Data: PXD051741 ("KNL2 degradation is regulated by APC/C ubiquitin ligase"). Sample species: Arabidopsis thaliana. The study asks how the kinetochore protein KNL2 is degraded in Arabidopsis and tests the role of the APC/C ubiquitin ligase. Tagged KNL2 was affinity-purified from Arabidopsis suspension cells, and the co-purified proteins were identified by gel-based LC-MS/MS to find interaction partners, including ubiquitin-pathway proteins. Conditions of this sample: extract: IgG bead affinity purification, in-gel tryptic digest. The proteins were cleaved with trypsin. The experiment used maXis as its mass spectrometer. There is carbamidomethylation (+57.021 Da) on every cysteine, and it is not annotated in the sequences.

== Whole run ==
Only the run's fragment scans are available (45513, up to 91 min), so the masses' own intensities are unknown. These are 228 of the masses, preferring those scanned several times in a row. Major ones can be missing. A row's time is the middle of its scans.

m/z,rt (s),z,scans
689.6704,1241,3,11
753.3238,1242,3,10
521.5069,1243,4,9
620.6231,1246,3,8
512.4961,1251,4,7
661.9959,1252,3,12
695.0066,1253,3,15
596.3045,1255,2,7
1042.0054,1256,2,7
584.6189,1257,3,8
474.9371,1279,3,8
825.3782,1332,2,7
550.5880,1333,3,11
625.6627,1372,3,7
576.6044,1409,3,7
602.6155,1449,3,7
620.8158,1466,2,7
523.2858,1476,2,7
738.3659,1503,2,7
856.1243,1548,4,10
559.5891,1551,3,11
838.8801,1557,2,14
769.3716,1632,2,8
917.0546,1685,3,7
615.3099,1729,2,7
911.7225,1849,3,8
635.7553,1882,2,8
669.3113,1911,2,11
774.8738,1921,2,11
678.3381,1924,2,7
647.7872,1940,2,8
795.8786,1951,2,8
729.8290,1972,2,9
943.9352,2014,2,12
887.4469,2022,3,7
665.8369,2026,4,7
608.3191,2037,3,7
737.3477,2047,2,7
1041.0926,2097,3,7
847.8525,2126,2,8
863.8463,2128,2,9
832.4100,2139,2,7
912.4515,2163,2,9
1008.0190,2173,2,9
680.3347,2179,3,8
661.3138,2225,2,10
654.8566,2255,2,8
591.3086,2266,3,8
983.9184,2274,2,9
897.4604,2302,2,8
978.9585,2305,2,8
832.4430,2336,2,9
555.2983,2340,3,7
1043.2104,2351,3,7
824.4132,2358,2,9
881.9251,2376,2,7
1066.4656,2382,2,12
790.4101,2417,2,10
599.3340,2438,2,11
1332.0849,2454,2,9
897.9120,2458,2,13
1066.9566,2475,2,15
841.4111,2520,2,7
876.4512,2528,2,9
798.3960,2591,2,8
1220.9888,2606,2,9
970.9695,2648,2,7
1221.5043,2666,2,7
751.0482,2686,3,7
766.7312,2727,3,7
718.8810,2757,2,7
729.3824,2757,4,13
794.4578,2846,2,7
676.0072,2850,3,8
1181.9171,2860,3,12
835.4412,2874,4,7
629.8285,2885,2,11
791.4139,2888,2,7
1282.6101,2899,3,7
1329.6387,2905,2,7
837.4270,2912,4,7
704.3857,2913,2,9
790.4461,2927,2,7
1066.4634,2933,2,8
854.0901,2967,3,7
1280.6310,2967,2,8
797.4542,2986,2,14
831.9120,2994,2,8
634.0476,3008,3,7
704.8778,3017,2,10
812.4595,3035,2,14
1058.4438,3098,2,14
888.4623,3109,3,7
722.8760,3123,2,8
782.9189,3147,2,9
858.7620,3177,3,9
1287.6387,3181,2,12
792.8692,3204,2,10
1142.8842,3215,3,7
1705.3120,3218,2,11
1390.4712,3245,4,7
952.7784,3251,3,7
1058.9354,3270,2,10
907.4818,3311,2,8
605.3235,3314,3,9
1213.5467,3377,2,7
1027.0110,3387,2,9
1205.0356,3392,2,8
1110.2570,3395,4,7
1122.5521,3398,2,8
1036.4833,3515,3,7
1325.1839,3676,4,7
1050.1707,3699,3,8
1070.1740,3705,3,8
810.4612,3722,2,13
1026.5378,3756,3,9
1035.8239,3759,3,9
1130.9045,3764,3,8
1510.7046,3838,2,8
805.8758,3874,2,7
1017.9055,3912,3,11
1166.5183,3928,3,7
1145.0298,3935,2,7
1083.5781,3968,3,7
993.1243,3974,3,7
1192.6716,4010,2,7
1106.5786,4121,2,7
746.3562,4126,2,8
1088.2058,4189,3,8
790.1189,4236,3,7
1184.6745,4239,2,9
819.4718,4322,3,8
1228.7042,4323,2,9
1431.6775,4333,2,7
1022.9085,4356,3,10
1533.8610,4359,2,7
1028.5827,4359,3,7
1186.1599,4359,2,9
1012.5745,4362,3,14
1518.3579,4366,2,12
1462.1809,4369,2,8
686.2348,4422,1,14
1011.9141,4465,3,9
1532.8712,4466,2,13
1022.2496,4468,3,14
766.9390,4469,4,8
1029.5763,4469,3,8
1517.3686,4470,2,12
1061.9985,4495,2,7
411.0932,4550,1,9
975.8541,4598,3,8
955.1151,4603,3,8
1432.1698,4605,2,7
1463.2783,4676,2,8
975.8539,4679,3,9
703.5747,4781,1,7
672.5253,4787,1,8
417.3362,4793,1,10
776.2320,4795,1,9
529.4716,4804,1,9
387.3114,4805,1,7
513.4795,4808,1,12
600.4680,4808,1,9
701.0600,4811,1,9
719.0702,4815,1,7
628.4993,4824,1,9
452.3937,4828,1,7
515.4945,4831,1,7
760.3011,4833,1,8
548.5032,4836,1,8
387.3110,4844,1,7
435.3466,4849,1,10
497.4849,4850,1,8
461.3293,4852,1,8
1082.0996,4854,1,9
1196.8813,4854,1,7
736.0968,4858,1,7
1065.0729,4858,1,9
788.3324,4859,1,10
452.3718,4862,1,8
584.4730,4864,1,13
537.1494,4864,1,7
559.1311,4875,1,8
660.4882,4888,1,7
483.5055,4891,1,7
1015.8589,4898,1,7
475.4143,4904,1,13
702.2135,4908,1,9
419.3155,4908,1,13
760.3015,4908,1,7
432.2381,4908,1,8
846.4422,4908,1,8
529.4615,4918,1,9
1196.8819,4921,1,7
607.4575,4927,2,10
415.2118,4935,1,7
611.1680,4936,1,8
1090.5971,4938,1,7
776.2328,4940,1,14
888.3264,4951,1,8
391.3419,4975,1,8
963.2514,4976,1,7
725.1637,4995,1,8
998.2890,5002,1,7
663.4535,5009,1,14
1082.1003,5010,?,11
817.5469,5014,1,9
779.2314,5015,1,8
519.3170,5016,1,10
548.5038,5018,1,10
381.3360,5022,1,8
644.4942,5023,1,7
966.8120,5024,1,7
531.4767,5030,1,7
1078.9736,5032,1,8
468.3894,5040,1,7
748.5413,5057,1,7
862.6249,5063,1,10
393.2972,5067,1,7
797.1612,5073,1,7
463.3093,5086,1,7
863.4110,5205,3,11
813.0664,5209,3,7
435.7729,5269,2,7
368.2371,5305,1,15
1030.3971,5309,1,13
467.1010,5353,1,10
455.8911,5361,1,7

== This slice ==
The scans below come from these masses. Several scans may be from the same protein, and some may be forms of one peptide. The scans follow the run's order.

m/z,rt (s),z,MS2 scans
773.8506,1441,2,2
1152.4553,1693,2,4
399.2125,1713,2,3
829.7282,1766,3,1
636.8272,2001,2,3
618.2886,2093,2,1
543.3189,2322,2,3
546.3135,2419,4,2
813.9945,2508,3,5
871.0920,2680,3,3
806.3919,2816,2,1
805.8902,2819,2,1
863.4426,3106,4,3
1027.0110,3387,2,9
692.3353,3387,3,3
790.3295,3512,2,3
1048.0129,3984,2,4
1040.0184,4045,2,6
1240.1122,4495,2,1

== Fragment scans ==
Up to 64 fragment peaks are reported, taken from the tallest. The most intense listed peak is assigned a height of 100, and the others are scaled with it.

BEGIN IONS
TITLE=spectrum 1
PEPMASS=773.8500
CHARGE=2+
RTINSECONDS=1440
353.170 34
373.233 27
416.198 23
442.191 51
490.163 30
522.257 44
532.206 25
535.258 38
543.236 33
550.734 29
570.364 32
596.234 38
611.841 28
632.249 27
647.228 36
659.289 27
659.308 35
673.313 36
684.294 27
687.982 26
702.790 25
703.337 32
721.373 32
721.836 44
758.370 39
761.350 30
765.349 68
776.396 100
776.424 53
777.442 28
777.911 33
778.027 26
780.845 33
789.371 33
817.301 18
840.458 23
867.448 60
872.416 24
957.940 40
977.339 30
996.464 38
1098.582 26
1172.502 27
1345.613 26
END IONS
Hits: {"NSEGEYHCPVLNK": 0.90}
From: Peptidyl-prolyl cis-trans isomerase CYP65 (CYP65, Q9FJX0)
Assigned peaks:
y7 867.45
y11^2 673.31
y5 570.36
b8 977.34
y11 1345.61
b7 817.30

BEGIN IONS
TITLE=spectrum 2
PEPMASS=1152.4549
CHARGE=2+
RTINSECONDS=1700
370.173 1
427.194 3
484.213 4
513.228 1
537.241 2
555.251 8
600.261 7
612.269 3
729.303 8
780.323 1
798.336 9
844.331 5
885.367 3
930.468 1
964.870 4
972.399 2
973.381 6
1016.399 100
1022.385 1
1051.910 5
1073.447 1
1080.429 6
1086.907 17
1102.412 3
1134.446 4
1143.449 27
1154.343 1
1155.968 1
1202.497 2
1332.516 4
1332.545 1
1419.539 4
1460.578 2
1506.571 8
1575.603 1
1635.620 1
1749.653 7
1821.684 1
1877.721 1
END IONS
Hits: {"SGGAPGGAGGESSTEEEDESHDEL": 0.99}
From: Heat shock 70 kDa protein BIP1 (BIP1, Q9LKR3)
Assigned peaks:
y20^2 1016.40
precursor-18^2 1143.45
b23^2 1086.91
b11 798.34
b8 555.25
y6 729.30
y13 1506.57
y5 600.26
y16 1749.65
y22^2 1080.43
y8 973.38
y7 844.33
y21^2 1051.91
b7 484.21
y11 1332.52
y12 1419.54
b21^2 964.87
b12 885.37
y9 1102.41
b9 612.27
b6 427.19
b15 1202.50
b13 972.40
b8-18 537.24
b17 1460.58
b22^2 1022.39
b18 1575.60
y4 513.23
b5 370.17
b14 1073.45
b11-18 780.32
y14 1635.62
y18 1877.72

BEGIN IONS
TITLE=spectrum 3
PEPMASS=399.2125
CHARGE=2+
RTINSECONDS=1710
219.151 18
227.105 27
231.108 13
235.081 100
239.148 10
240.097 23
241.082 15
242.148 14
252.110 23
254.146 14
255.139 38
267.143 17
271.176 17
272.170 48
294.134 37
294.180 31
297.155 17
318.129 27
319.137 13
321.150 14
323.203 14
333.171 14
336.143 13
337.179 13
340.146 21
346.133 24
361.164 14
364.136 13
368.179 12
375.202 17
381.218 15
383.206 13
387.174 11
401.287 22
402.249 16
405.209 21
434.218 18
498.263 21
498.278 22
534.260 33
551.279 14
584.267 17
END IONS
Hits: none found

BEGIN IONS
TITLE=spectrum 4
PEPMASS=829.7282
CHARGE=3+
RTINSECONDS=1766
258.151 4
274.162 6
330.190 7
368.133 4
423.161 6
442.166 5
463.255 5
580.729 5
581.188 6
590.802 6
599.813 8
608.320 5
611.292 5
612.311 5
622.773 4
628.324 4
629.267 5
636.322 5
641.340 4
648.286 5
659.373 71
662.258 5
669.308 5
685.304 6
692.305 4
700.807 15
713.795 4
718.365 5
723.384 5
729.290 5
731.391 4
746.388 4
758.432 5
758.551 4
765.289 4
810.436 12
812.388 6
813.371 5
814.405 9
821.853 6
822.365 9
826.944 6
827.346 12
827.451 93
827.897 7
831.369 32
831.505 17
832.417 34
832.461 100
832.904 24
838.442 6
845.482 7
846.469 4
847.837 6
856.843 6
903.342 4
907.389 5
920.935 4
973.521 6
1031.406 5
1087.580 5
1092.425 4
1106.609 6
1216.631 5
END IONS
Hits: {"NSN[+0.9840]GASNEQQQIQNQSVPVTSQK": 0.50, "N[+0.9840]SNGASNEQQQIQNQSVPVTSQK": 0.10, "NSNGASN[+0.9840]EQQQIQNQSVPVTSQK": 0.10, "other": 0.30}
From: Prefoldin chaperone subunit family protein (At5g27330, F4K498), if the peptide is right
Assigned peaks, taking the likeliest candidate:
y8-18 827.45
y6 659.37
y11-17^2 599.81
y8 845.48
y6^2 330.19
y9 973.52
y11^2 608.32
y7 758.43
y4 463.26
y10 1087.58
b10 1031.41
b9 903.34

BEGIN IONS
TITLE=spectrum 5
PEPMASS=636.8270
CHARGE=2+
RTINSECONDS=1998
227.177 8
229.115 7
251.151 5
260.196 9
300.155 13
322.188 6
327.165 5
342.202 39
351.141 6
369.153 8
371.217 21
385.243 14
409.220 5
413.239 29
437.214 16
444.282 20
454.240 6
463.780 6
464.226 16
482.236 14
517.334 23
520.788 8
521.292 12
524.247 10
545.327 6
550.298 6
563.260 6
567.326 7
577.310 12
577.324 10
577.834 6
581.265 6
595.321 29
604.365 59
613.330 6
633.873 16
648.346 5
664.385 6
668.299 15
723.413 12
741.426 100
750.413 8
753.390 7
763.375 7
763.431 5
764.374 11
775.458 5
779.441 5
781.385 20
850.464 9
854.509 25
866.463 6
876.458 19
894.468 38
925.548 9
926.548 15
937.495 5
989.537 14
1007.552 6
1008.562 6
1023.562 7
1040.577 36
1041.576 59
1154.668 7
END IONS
Hits: {"SFTSSAFTPVTK": 0.90}
From: Peptidyl-prolyl cis-trans isomerase CYP65 (CYP65, Q9FJX0)
Assigned peaks:
y4 444.28
y8 850.46
y5 545.33
y9 937.50
y7 763.43

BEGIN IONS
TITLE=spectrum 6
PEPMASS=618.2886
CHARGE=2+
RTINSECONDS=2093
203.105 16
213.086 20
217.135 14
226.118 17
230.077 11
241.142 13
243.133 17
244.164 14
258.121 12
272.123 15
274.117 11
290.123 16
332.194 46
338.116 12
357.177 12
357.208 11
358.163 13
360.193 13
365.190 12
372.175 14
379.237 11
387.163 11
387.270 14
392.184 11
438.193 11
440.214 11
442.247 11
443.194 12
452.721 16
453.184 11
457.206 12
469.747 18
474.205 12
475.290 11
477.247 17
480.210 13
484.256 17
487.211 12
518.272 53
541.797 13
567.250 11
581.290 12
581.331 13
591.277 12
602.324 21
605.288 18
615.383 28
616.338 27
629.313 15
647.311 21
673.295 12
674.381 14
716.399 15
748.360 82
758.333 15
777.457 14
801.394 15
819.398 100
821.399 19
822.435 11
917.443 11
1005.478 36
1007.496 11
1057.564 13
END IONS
Hits: {"TEWATEWGGAK": 0.99}
From: Peptidyl-prolyl cis-trans isomerase CYP65 (CYP65, Q9FJX0)
Assigned peaks:
y8 819.40
y7 748.36
y5 518.27
y4 332.19
y9 1005.48
y6 647.31
b2-18 213.09
a2 203.11
y8-18 801.39
EWA internal 387.16

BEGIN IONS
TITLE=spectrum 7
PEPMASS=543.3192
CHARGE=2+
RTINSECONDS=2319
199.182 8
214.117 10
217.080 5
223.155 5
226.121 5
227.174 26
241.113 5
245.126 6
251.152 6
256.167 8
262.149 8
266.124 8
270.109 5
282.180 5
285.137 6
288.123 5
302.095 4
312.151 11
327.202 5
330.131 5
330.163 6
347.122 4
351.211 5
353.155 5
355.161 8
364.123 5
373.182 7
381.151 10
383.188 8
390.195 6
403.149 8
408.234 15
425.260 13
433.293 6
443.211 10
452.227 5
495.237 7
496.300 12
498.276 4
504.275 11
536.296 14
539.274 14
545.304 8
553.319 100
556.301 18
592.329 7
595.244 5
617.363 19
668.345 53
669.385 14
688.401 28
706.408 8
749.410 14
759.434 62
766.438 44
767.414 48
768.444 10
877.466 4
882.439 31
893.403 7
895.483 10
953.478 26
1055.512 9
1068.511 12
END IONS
Hits: {"AAAIAAILESR": 0.99}
From: Peptidyl-prolyl cis-trans isomerase CYP65 (CYP65, Q9FJX0)
Assigned peaks:
y7 759.43
y6 688.40
y5 617.36
y4 504.28
b3 214.12
y2 262.15
y3-18 373.18
y2-17 245.13
b4 327.20

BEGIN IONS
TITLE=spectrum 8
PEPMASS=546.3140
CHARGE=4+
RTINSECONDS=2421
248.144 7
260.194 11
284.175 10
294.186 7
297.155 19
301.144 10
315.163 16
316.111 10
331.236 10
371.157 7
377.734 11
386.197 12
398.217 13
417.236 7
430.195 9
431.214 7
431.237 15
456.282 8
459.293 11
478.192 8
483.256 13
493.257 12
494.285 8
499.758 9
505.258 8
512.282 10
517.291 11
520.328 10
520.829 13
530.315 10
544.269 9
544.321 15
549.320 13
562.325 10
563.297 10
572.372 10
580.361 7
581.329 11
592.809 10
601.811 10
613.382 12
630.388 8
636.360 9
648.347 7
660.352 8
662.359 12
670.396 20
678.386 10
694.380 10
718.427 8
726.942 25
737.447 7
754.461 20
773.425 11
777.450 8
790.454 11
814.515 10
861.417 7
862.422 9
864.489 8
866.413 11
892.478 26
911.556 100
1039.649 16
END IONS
Hits: {"HPVTGAPLKGEDLIPLIFHK": 0.90}
From: Peptidyl-prolyl cis-trans isomerase CYP65 (CYP65, Q9FJX0)
Assigned peaks:
y6 754.46
y3 431.24
y4 544.32
b8 773.43
y6^2 377.73
b6 563.30
b12^2 601.81
b12-18^2 592.81
y2 284.18
b7 660.35
y6-17 737.45
Apparently also in the isolation window: AILNSVKPELLQALK [z=3] - y3 331.24, y4 459.29, y8 911.56, y9 1039.65

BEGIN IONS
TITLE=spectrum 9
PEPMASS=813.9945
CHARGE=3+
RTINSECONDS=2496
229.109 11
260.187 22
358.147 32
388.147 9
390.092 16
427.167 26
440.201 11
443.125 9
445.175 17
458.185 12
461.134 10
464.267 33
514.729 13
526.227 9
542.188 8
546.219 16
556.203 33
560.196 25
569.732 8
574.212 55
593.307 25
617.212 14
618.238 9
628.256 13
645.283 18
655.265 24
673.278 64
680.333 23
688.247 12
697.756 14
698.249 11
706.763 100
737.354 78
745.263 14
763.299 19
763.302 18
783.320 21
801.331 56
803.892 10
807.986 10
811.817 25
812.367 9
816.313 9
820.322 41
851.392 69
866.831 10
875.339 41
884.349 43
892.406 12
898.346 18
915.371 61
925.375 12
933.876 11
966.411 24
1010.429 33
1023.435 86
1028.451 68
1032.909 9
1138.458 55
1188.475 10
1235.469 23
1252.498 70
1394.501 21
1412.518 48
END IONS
Hits: unassigned

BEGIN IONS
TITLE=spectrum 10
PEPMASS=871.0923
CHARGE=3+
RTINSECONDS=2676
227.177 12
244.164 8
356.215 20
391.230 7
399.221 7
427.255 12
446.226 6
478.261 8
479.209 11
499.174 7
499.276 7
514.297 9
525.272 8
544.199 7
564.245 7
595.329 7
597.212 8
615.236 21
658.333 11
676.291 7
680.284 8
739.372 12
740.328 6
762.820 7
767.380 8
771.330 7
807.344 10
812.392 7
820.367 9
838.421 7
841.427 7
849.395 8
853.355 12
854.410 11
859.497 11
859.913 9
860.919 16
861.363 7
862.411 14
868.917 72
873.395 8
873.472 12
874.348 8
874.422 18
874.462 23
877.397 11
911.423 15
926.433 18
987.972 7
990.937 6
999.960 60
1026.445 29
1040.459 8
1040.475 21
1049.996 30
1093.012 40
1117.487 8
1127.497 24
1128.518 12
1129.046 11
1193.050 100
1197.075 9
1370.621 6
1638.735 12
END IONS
Hits: {"IIEASVFVNPYTELDEEEEKEK": 0.90}
From: Peptidyl-prolyl cis-trans isomerase CYP65 (CYP65, Q9FJX0)
Assigned peaks:
y20^2 1193.05
y16^2 999.96
y18^2 1093.01
y17-18^2 1040.48
b3 356.22
y15^2 926.43
y13 1638.74
y19^2 1128.52
b2 227.18
b4 427.26
b8 859.50
b5 514.30
y12-17^2 762.82

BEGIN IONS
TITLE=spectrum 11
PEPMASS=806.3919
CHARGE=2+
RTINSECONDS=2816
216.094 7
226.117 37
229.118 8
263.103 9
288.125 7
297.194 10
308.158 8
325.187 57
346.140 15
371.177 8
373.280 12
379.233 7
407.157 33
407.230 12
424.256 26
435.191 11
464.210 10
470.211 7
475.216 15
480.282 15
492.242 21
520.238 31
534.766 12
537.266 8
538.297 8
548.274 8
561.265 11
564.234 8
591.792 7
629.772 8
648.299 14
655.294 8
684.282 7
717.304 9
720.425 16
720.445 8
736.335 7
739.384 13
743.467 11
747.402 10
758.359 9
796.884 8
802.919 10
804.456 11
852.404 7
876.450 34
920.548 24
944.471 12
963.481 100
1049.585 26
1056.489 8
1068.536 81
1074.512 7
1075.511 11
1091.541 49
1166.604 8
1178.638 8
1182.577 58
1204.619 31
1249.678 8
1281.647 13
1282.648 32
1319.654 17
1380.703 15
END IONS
Hits: {"SGFDLQSEEMNLLK isolated at M+1": 0.99}
From: Prefoldin chaperone subunit family protein (At5g27330, F4K498)
Assigned peaks:
y8 963.48
y9 1091.54
y7 876.45
b4 407.16
y10 1204.62
b5 520.24
a5 492.24
y11 1319.65
b6 648.30
y3 373.28
y9-17 M+1 1075.51
y6 747.40
y9-18^2 537.27
precursor-18^2 796.88
y9-17 1074.51

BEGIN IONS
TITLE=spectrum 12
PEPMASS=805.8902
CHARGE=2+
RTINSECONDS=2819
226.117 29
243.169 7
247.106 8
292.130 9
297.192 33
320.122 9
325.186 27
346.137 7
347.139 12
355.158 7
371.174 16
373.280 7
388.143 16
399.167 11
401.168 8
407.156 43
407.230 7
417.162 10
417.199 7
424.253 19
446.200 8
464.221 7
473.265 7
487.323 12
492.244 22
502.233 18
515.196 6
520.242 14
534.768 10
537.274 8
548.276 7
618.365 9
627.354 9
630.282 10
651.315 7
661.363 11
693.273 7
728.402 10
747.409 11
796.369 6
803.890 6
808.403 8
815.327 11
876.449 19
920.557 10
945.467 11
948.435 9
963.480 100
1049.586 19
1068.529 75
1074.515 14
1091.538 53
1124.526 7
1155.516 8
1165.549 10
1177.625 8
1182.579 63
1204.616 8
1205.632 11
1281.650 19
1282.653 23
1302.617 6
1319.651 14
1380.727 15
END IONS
Hits: {"SGFDLQSEEMNLLK": 0.99}
From: Prefoldin chaperone subunit family protein (At5g27330, F4K498)
Assigned peaks:
y8 963.48
y9 1091.54
b4 407.16
a5 492.24
y7 876.45
b5-18 502.23
b5 520.24
y11 1319.65
y9-17 1074.52
y4 487.32
y6 747.41
y8-18 945.47
b6-18 630.28
GFD internal 320.12
y5 618.37
b3 292.13
y10 1204.62
y2-17 243.17
y3 373.28
y11-17 1302.62

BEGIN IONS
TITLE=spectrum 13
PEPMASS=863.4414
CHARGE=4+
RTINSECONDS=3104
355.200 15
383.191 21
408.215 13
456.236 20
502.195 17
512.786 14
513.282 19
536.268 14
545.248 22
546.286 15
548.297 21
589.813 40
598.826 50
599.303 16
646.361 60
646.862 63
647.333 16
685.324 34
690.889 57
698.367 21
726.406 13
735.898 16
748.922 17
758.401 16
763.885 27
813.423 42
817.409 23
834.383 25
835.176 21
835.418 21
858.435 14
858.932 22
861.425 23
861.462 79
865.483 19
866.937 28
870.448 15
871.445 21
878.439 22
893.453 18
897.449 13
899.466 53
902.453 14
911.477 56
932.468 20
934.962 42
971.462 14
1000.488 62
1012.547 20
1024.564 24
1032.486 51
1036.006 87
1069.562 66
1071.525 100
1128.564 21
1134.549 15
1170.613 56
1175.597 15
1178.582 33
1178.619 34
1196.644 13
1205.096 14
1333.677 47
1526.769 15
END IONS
Hits: {"HTVFGGVVGGLATLAAMENVPVDESDRPLEEIK": 0.90}
From: Peptidyl-prolyl cis-trans isomerase CYP65 (CYP65, Q9FJX0)
Assigned peaks:
y19^2 1071.53
y18^2 1036.01
y9-17 1069.56
b14-18^2 M+1 646.86
y17^2 1000.49
b14-18^2 646.36
b15^2 690.89
b10 911.48
b13^2 598.83
y14^2 813.42
y16^2 934.96
b13-18^2 589.81
b13-18 1178.62
y21^2 1178.58
y13^2 763.89
b11 1024.56
y15-18^2 861.43
precursor-18^4 858.93
b7 698.37
b12^2 548.30
b10^2 456.24
b10-18 893.45
b6 599.30
y15^2 870.45
y13 1526.77
b11^2 512.79
y22-18^2 1205.10
b16^2 726.41
b13 1196.64

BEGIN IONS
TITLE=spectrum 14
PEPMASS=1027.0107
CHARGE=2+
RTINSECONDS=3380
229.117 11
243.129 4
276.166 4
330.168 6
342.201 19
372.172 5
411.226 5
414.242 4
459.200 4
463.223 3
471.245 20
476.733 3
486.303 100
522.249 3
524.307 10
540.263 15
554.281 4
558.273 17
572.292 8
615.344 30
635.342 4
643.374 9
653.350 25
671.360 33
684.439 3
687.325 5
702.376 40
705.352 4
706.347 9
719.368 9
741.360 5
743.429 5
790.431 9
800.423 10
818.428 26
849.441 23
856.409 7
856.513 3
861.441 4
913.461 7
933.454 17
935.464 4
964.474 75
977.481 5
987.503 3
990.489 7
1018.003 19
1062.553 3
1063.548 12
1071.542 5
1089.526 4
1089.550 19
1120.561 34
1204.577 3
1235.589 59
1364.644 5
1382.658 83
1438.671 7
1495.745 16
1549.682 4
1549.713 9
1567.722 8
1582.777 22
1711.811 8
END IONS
Hits: {"VEIESLFDGVDFSEPLTR": 0.99}
From: Heat shock 70 kDa protein BIP1 (BIP1, Q9LKR3) (or a close relative)
Assigned peaks:
y4 486.30
y12 1382.66
y8 964.47
y11 1235.59
y6 702.38
y10 1120.56
b6 671.36
y5 615.34
b7 818.43
b6-18 653.35
y7 849.44
y14 1582.78
b4 471.25
precursor-18^2 1018.00
b10 1089.55
b3 342.20
b5 558.27
b8 933.45
y13 1495.75
b5-18 540.26
y9 1063.55
b2 229.12
b7-18 800.42
b14-18 1549.71
a7 790.43
y15 1711.81
b14 1567.72
b9 990.49
b13 1438.67
y15^2 856.41
IES internal 330.17
y17^2 977.48
y12-18 1364.64
b10-18 1071.54
y2 276.17
b11 1204.58

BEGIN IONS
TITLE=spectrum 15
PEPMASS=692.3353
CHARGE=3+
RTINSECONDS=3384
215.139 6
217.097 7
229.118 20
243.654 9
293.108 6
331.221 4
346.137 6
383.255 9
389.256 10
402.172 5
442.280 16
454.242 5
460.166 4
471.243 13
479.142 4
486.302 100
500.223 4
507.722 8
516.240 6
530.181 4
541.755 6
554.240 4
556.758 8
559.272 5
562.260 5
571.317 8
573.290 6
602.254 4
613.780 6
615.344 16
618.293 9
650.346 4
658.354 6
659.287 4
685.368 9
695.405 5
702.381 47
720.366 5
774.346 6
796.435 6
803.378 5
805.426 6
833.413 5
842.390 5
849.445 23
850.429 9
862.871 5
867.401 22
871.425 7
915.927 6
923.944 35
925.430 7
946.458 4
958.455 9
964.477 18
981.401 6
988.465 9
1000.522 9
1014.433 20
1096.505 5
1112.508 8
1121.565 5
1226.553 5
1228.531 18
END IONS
Against scan 14, this peptide measures about 21.98 Da heavier. Shared peaks include that scan's b2, y4, y5, y6, y7 and y8. Moved by the same mass, divided by the ion's charge: that scan's b11 to 1226.55, y15^2 to 867.40, y17^2 to 988.47.
Hits: {"VEIESLFDGVDFSEPLTR plus a sodium ion in place of a proton (+21.982 Da), site not determined": 0.90}
From: Heat shock 70 kDa protein BIP1 (BIP1, Q9LKR3) (or a close relative)
Assigned peaks:
y4 486.30
y6 702.38
y16^2 923.94
y7 849.45
y15^2 867.40
b2 229.12
y8 964.48
y5 615.34
y4^2 243.65
y17^2 988.47
y11^2 618.29
LT internal 215.14
b11 1226.55
y8-18 946.46

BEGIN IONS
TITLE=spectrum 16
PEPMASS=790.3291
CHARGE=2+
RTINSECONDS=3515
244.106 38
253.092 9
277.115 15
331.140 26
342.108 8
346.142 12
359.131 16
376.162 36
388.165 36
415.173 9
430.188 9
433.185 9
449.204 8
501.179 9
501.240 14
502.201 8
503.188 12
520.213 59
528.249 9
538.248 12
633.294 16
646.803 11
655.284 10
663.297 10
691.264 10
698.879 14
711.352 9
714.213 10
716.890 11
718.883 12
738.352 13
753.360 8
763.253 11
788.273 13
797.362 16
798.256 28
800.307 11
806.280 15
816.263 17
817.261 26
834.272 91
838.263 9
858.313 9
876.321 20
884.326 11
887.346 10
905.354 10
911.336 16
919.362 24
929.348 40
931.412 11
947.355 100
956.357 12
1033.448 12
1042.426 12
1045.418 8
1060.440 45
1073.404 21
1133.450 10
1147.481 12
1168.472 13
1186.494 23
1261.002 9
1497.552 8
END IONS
Hits: not identified

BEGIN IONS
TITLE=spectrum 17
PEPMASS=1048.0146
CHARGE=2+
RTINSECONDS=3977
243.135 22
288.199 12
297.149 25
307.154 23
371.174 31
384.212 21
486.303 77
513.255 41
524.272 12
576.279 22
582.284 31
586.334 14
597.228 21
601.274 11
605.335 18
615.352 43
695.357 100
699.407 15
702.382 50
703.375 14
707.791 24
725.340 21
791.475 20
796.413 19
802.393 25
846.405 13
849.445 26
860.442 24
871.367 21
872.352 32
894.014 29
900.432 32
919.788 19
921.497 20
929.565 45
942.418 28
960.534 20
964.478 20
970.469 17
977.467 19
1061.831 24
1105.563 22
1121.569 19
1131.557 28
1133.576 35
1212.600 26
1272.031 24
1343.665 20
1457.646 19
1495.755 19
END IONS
Against scan 14, this peptide measures about 42.01 Da heavier. Recurring here: scan 14's y4, y5, y6, y7, y8, y13 and y17^2. Moved by the same mass: that scan's b3 to 384.21, b4 to 513.26, b7 to 860.44, b10 to 1131.56.
Hits: {"[+42.0106]-VEIESLFDGVDFSEPLTR": 0.90}
From: Heat shock 70 kDa protein BIP1 (BIP1, Q9LKR3) (or a close relative)
Assigned peaks:
b6-18 695.36
y4 486.30
y6 702.38
y5 615.35
b4 513.26
b5-18 582.28
b10 1131.56
y7 849.45
b7 860.44
a2 243.14
b3 384.21
y8 964.48
y17^2 977.47
y13 1495.76

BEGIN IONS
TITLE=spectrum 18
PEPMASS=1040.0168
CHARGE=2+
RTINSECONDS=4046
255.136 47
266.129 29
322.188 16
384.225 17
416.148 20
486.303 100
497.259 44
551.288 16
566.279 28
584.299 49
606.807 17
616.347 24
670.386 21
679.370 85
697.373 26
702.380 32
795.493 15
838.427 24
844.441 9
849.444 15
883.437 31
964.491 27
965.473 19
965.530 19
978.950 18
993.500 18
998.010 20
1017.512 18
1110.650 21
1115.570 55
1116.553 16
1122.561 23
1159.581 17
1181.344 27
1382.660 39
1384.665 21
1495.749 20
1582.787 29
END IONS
Compared with scan 14, the neutral mass is about 26.01 Da heavier. Recurring here: scan 14's y4, y6, y7, y8, y12, y13 and y14. Shifted by that mass: scan 14's b2 to 255.14, b4 to 497.26, b5 to 584.30, b6 to 697.37, b7 to 844.44.
Hits: {"[+26.0157]-VEIESLFDGVDFSEPLTR": 0.90}
From: Heat shock 70 kDa protein BIP1 (BIP1, Q9LKR3) (or a close relative)
Assigned peaks:
y4 486.30
b6-18 679.37
b10 1115.57
b5 584.30
b2 255.14
b4 497.26
y12 1382.66
y6 702.38
y14 1582.79
b5-18 566.28
y8 964.49
b6 697.37
y13 1495.75
y7 849.44
b7 844.44

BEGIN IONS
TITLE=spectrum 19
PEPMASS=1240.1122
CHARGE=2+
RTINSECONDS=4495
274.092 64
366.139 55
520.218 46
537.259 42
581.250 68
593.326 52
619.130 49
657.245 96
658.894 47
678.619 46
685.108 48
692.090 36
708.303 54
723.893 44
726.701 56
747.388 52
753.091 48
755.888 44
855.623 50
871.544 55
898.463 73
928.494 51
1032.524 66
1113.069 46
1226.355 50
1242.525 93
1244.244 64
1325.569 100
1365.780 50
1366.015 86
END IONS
Hits: unassigned

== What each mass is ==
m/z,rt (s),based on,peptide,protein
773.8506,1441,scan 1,NSEGEYHCPVLNK,CYP65
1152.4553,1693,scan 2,SGGAPGGAGGESSTEEEDESHDEL,BIP1
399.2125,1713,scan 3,unassigned,-
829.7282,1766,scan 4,NSN[+0.9840]GASNEQQQIQNQSVPVTSQK (uncertain),"Prefoldin chaperone subunit family protein (F4K498), if the peptide is right"
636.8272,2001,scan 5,SFTSSAFTPVTK,CYP65
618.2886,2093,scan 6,TEWATEWGGAK,CYP65
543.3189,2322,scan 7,AAAIAAILESR,CYP65
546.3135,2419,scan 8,HPVTGAPLKGEDLIPLIFHK,CYP65
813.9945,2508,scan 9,unassigned,-
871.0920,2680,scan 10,IIEASVFVNPYTELDEEEEKEK,CYP65
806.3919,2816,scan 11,SGFDLQSEEMNLLK isolated at M+1,Prefoldin chaperone subunit family protein (F4K498)
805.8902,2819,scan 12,SGFDLQSEEMNLLK,Prefoldin chaperone subunit family protein (F4K498)
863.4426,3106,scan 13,HTVFGGVVGGLATLAAMENVPVDESDRPLEEIK,CYP65
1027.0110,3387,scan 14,VEIESLFDGVDFSEPLTR,BIP1 (or a close relative)
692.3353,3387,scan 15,"VEIESLFDGVDFSEPLTR and a sodium ion in place of a proton (+21.982 Da), position not fixed by the fragments",BIP1 (or a close relative)
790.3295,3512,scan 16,unassigned,-
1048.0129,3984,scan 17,[+42.0106]-VEIESLFDGVDFSEPLTR,BIP1 (or a close relative)
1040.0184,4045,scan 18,[+26.0157]-VEIESLFDGVDFSEPLTR,BIP1 (or a close relative)
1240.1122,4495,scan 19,unassigned,-

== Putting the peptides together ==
- Scans 1, 5, 6, 7, 8, 10 and 13: 7 peptides of Peptidyl-prolyl cis-trans isomerase CYP65 (CYP65, Q9FJX0). These scans cover residues 16-26, 76-108, 233-243, 317-328 and 458-512 of its 595 residues.
- Scans 2, 14, 15, 17 and 18: 2 peptides of Heat shock 70 kDa protein BIP1 (BIP1, Q9LKR3). These scans cover residues 313-330 and 646-669 of its 669 residues. 1 of the peptides could also come from a close relative.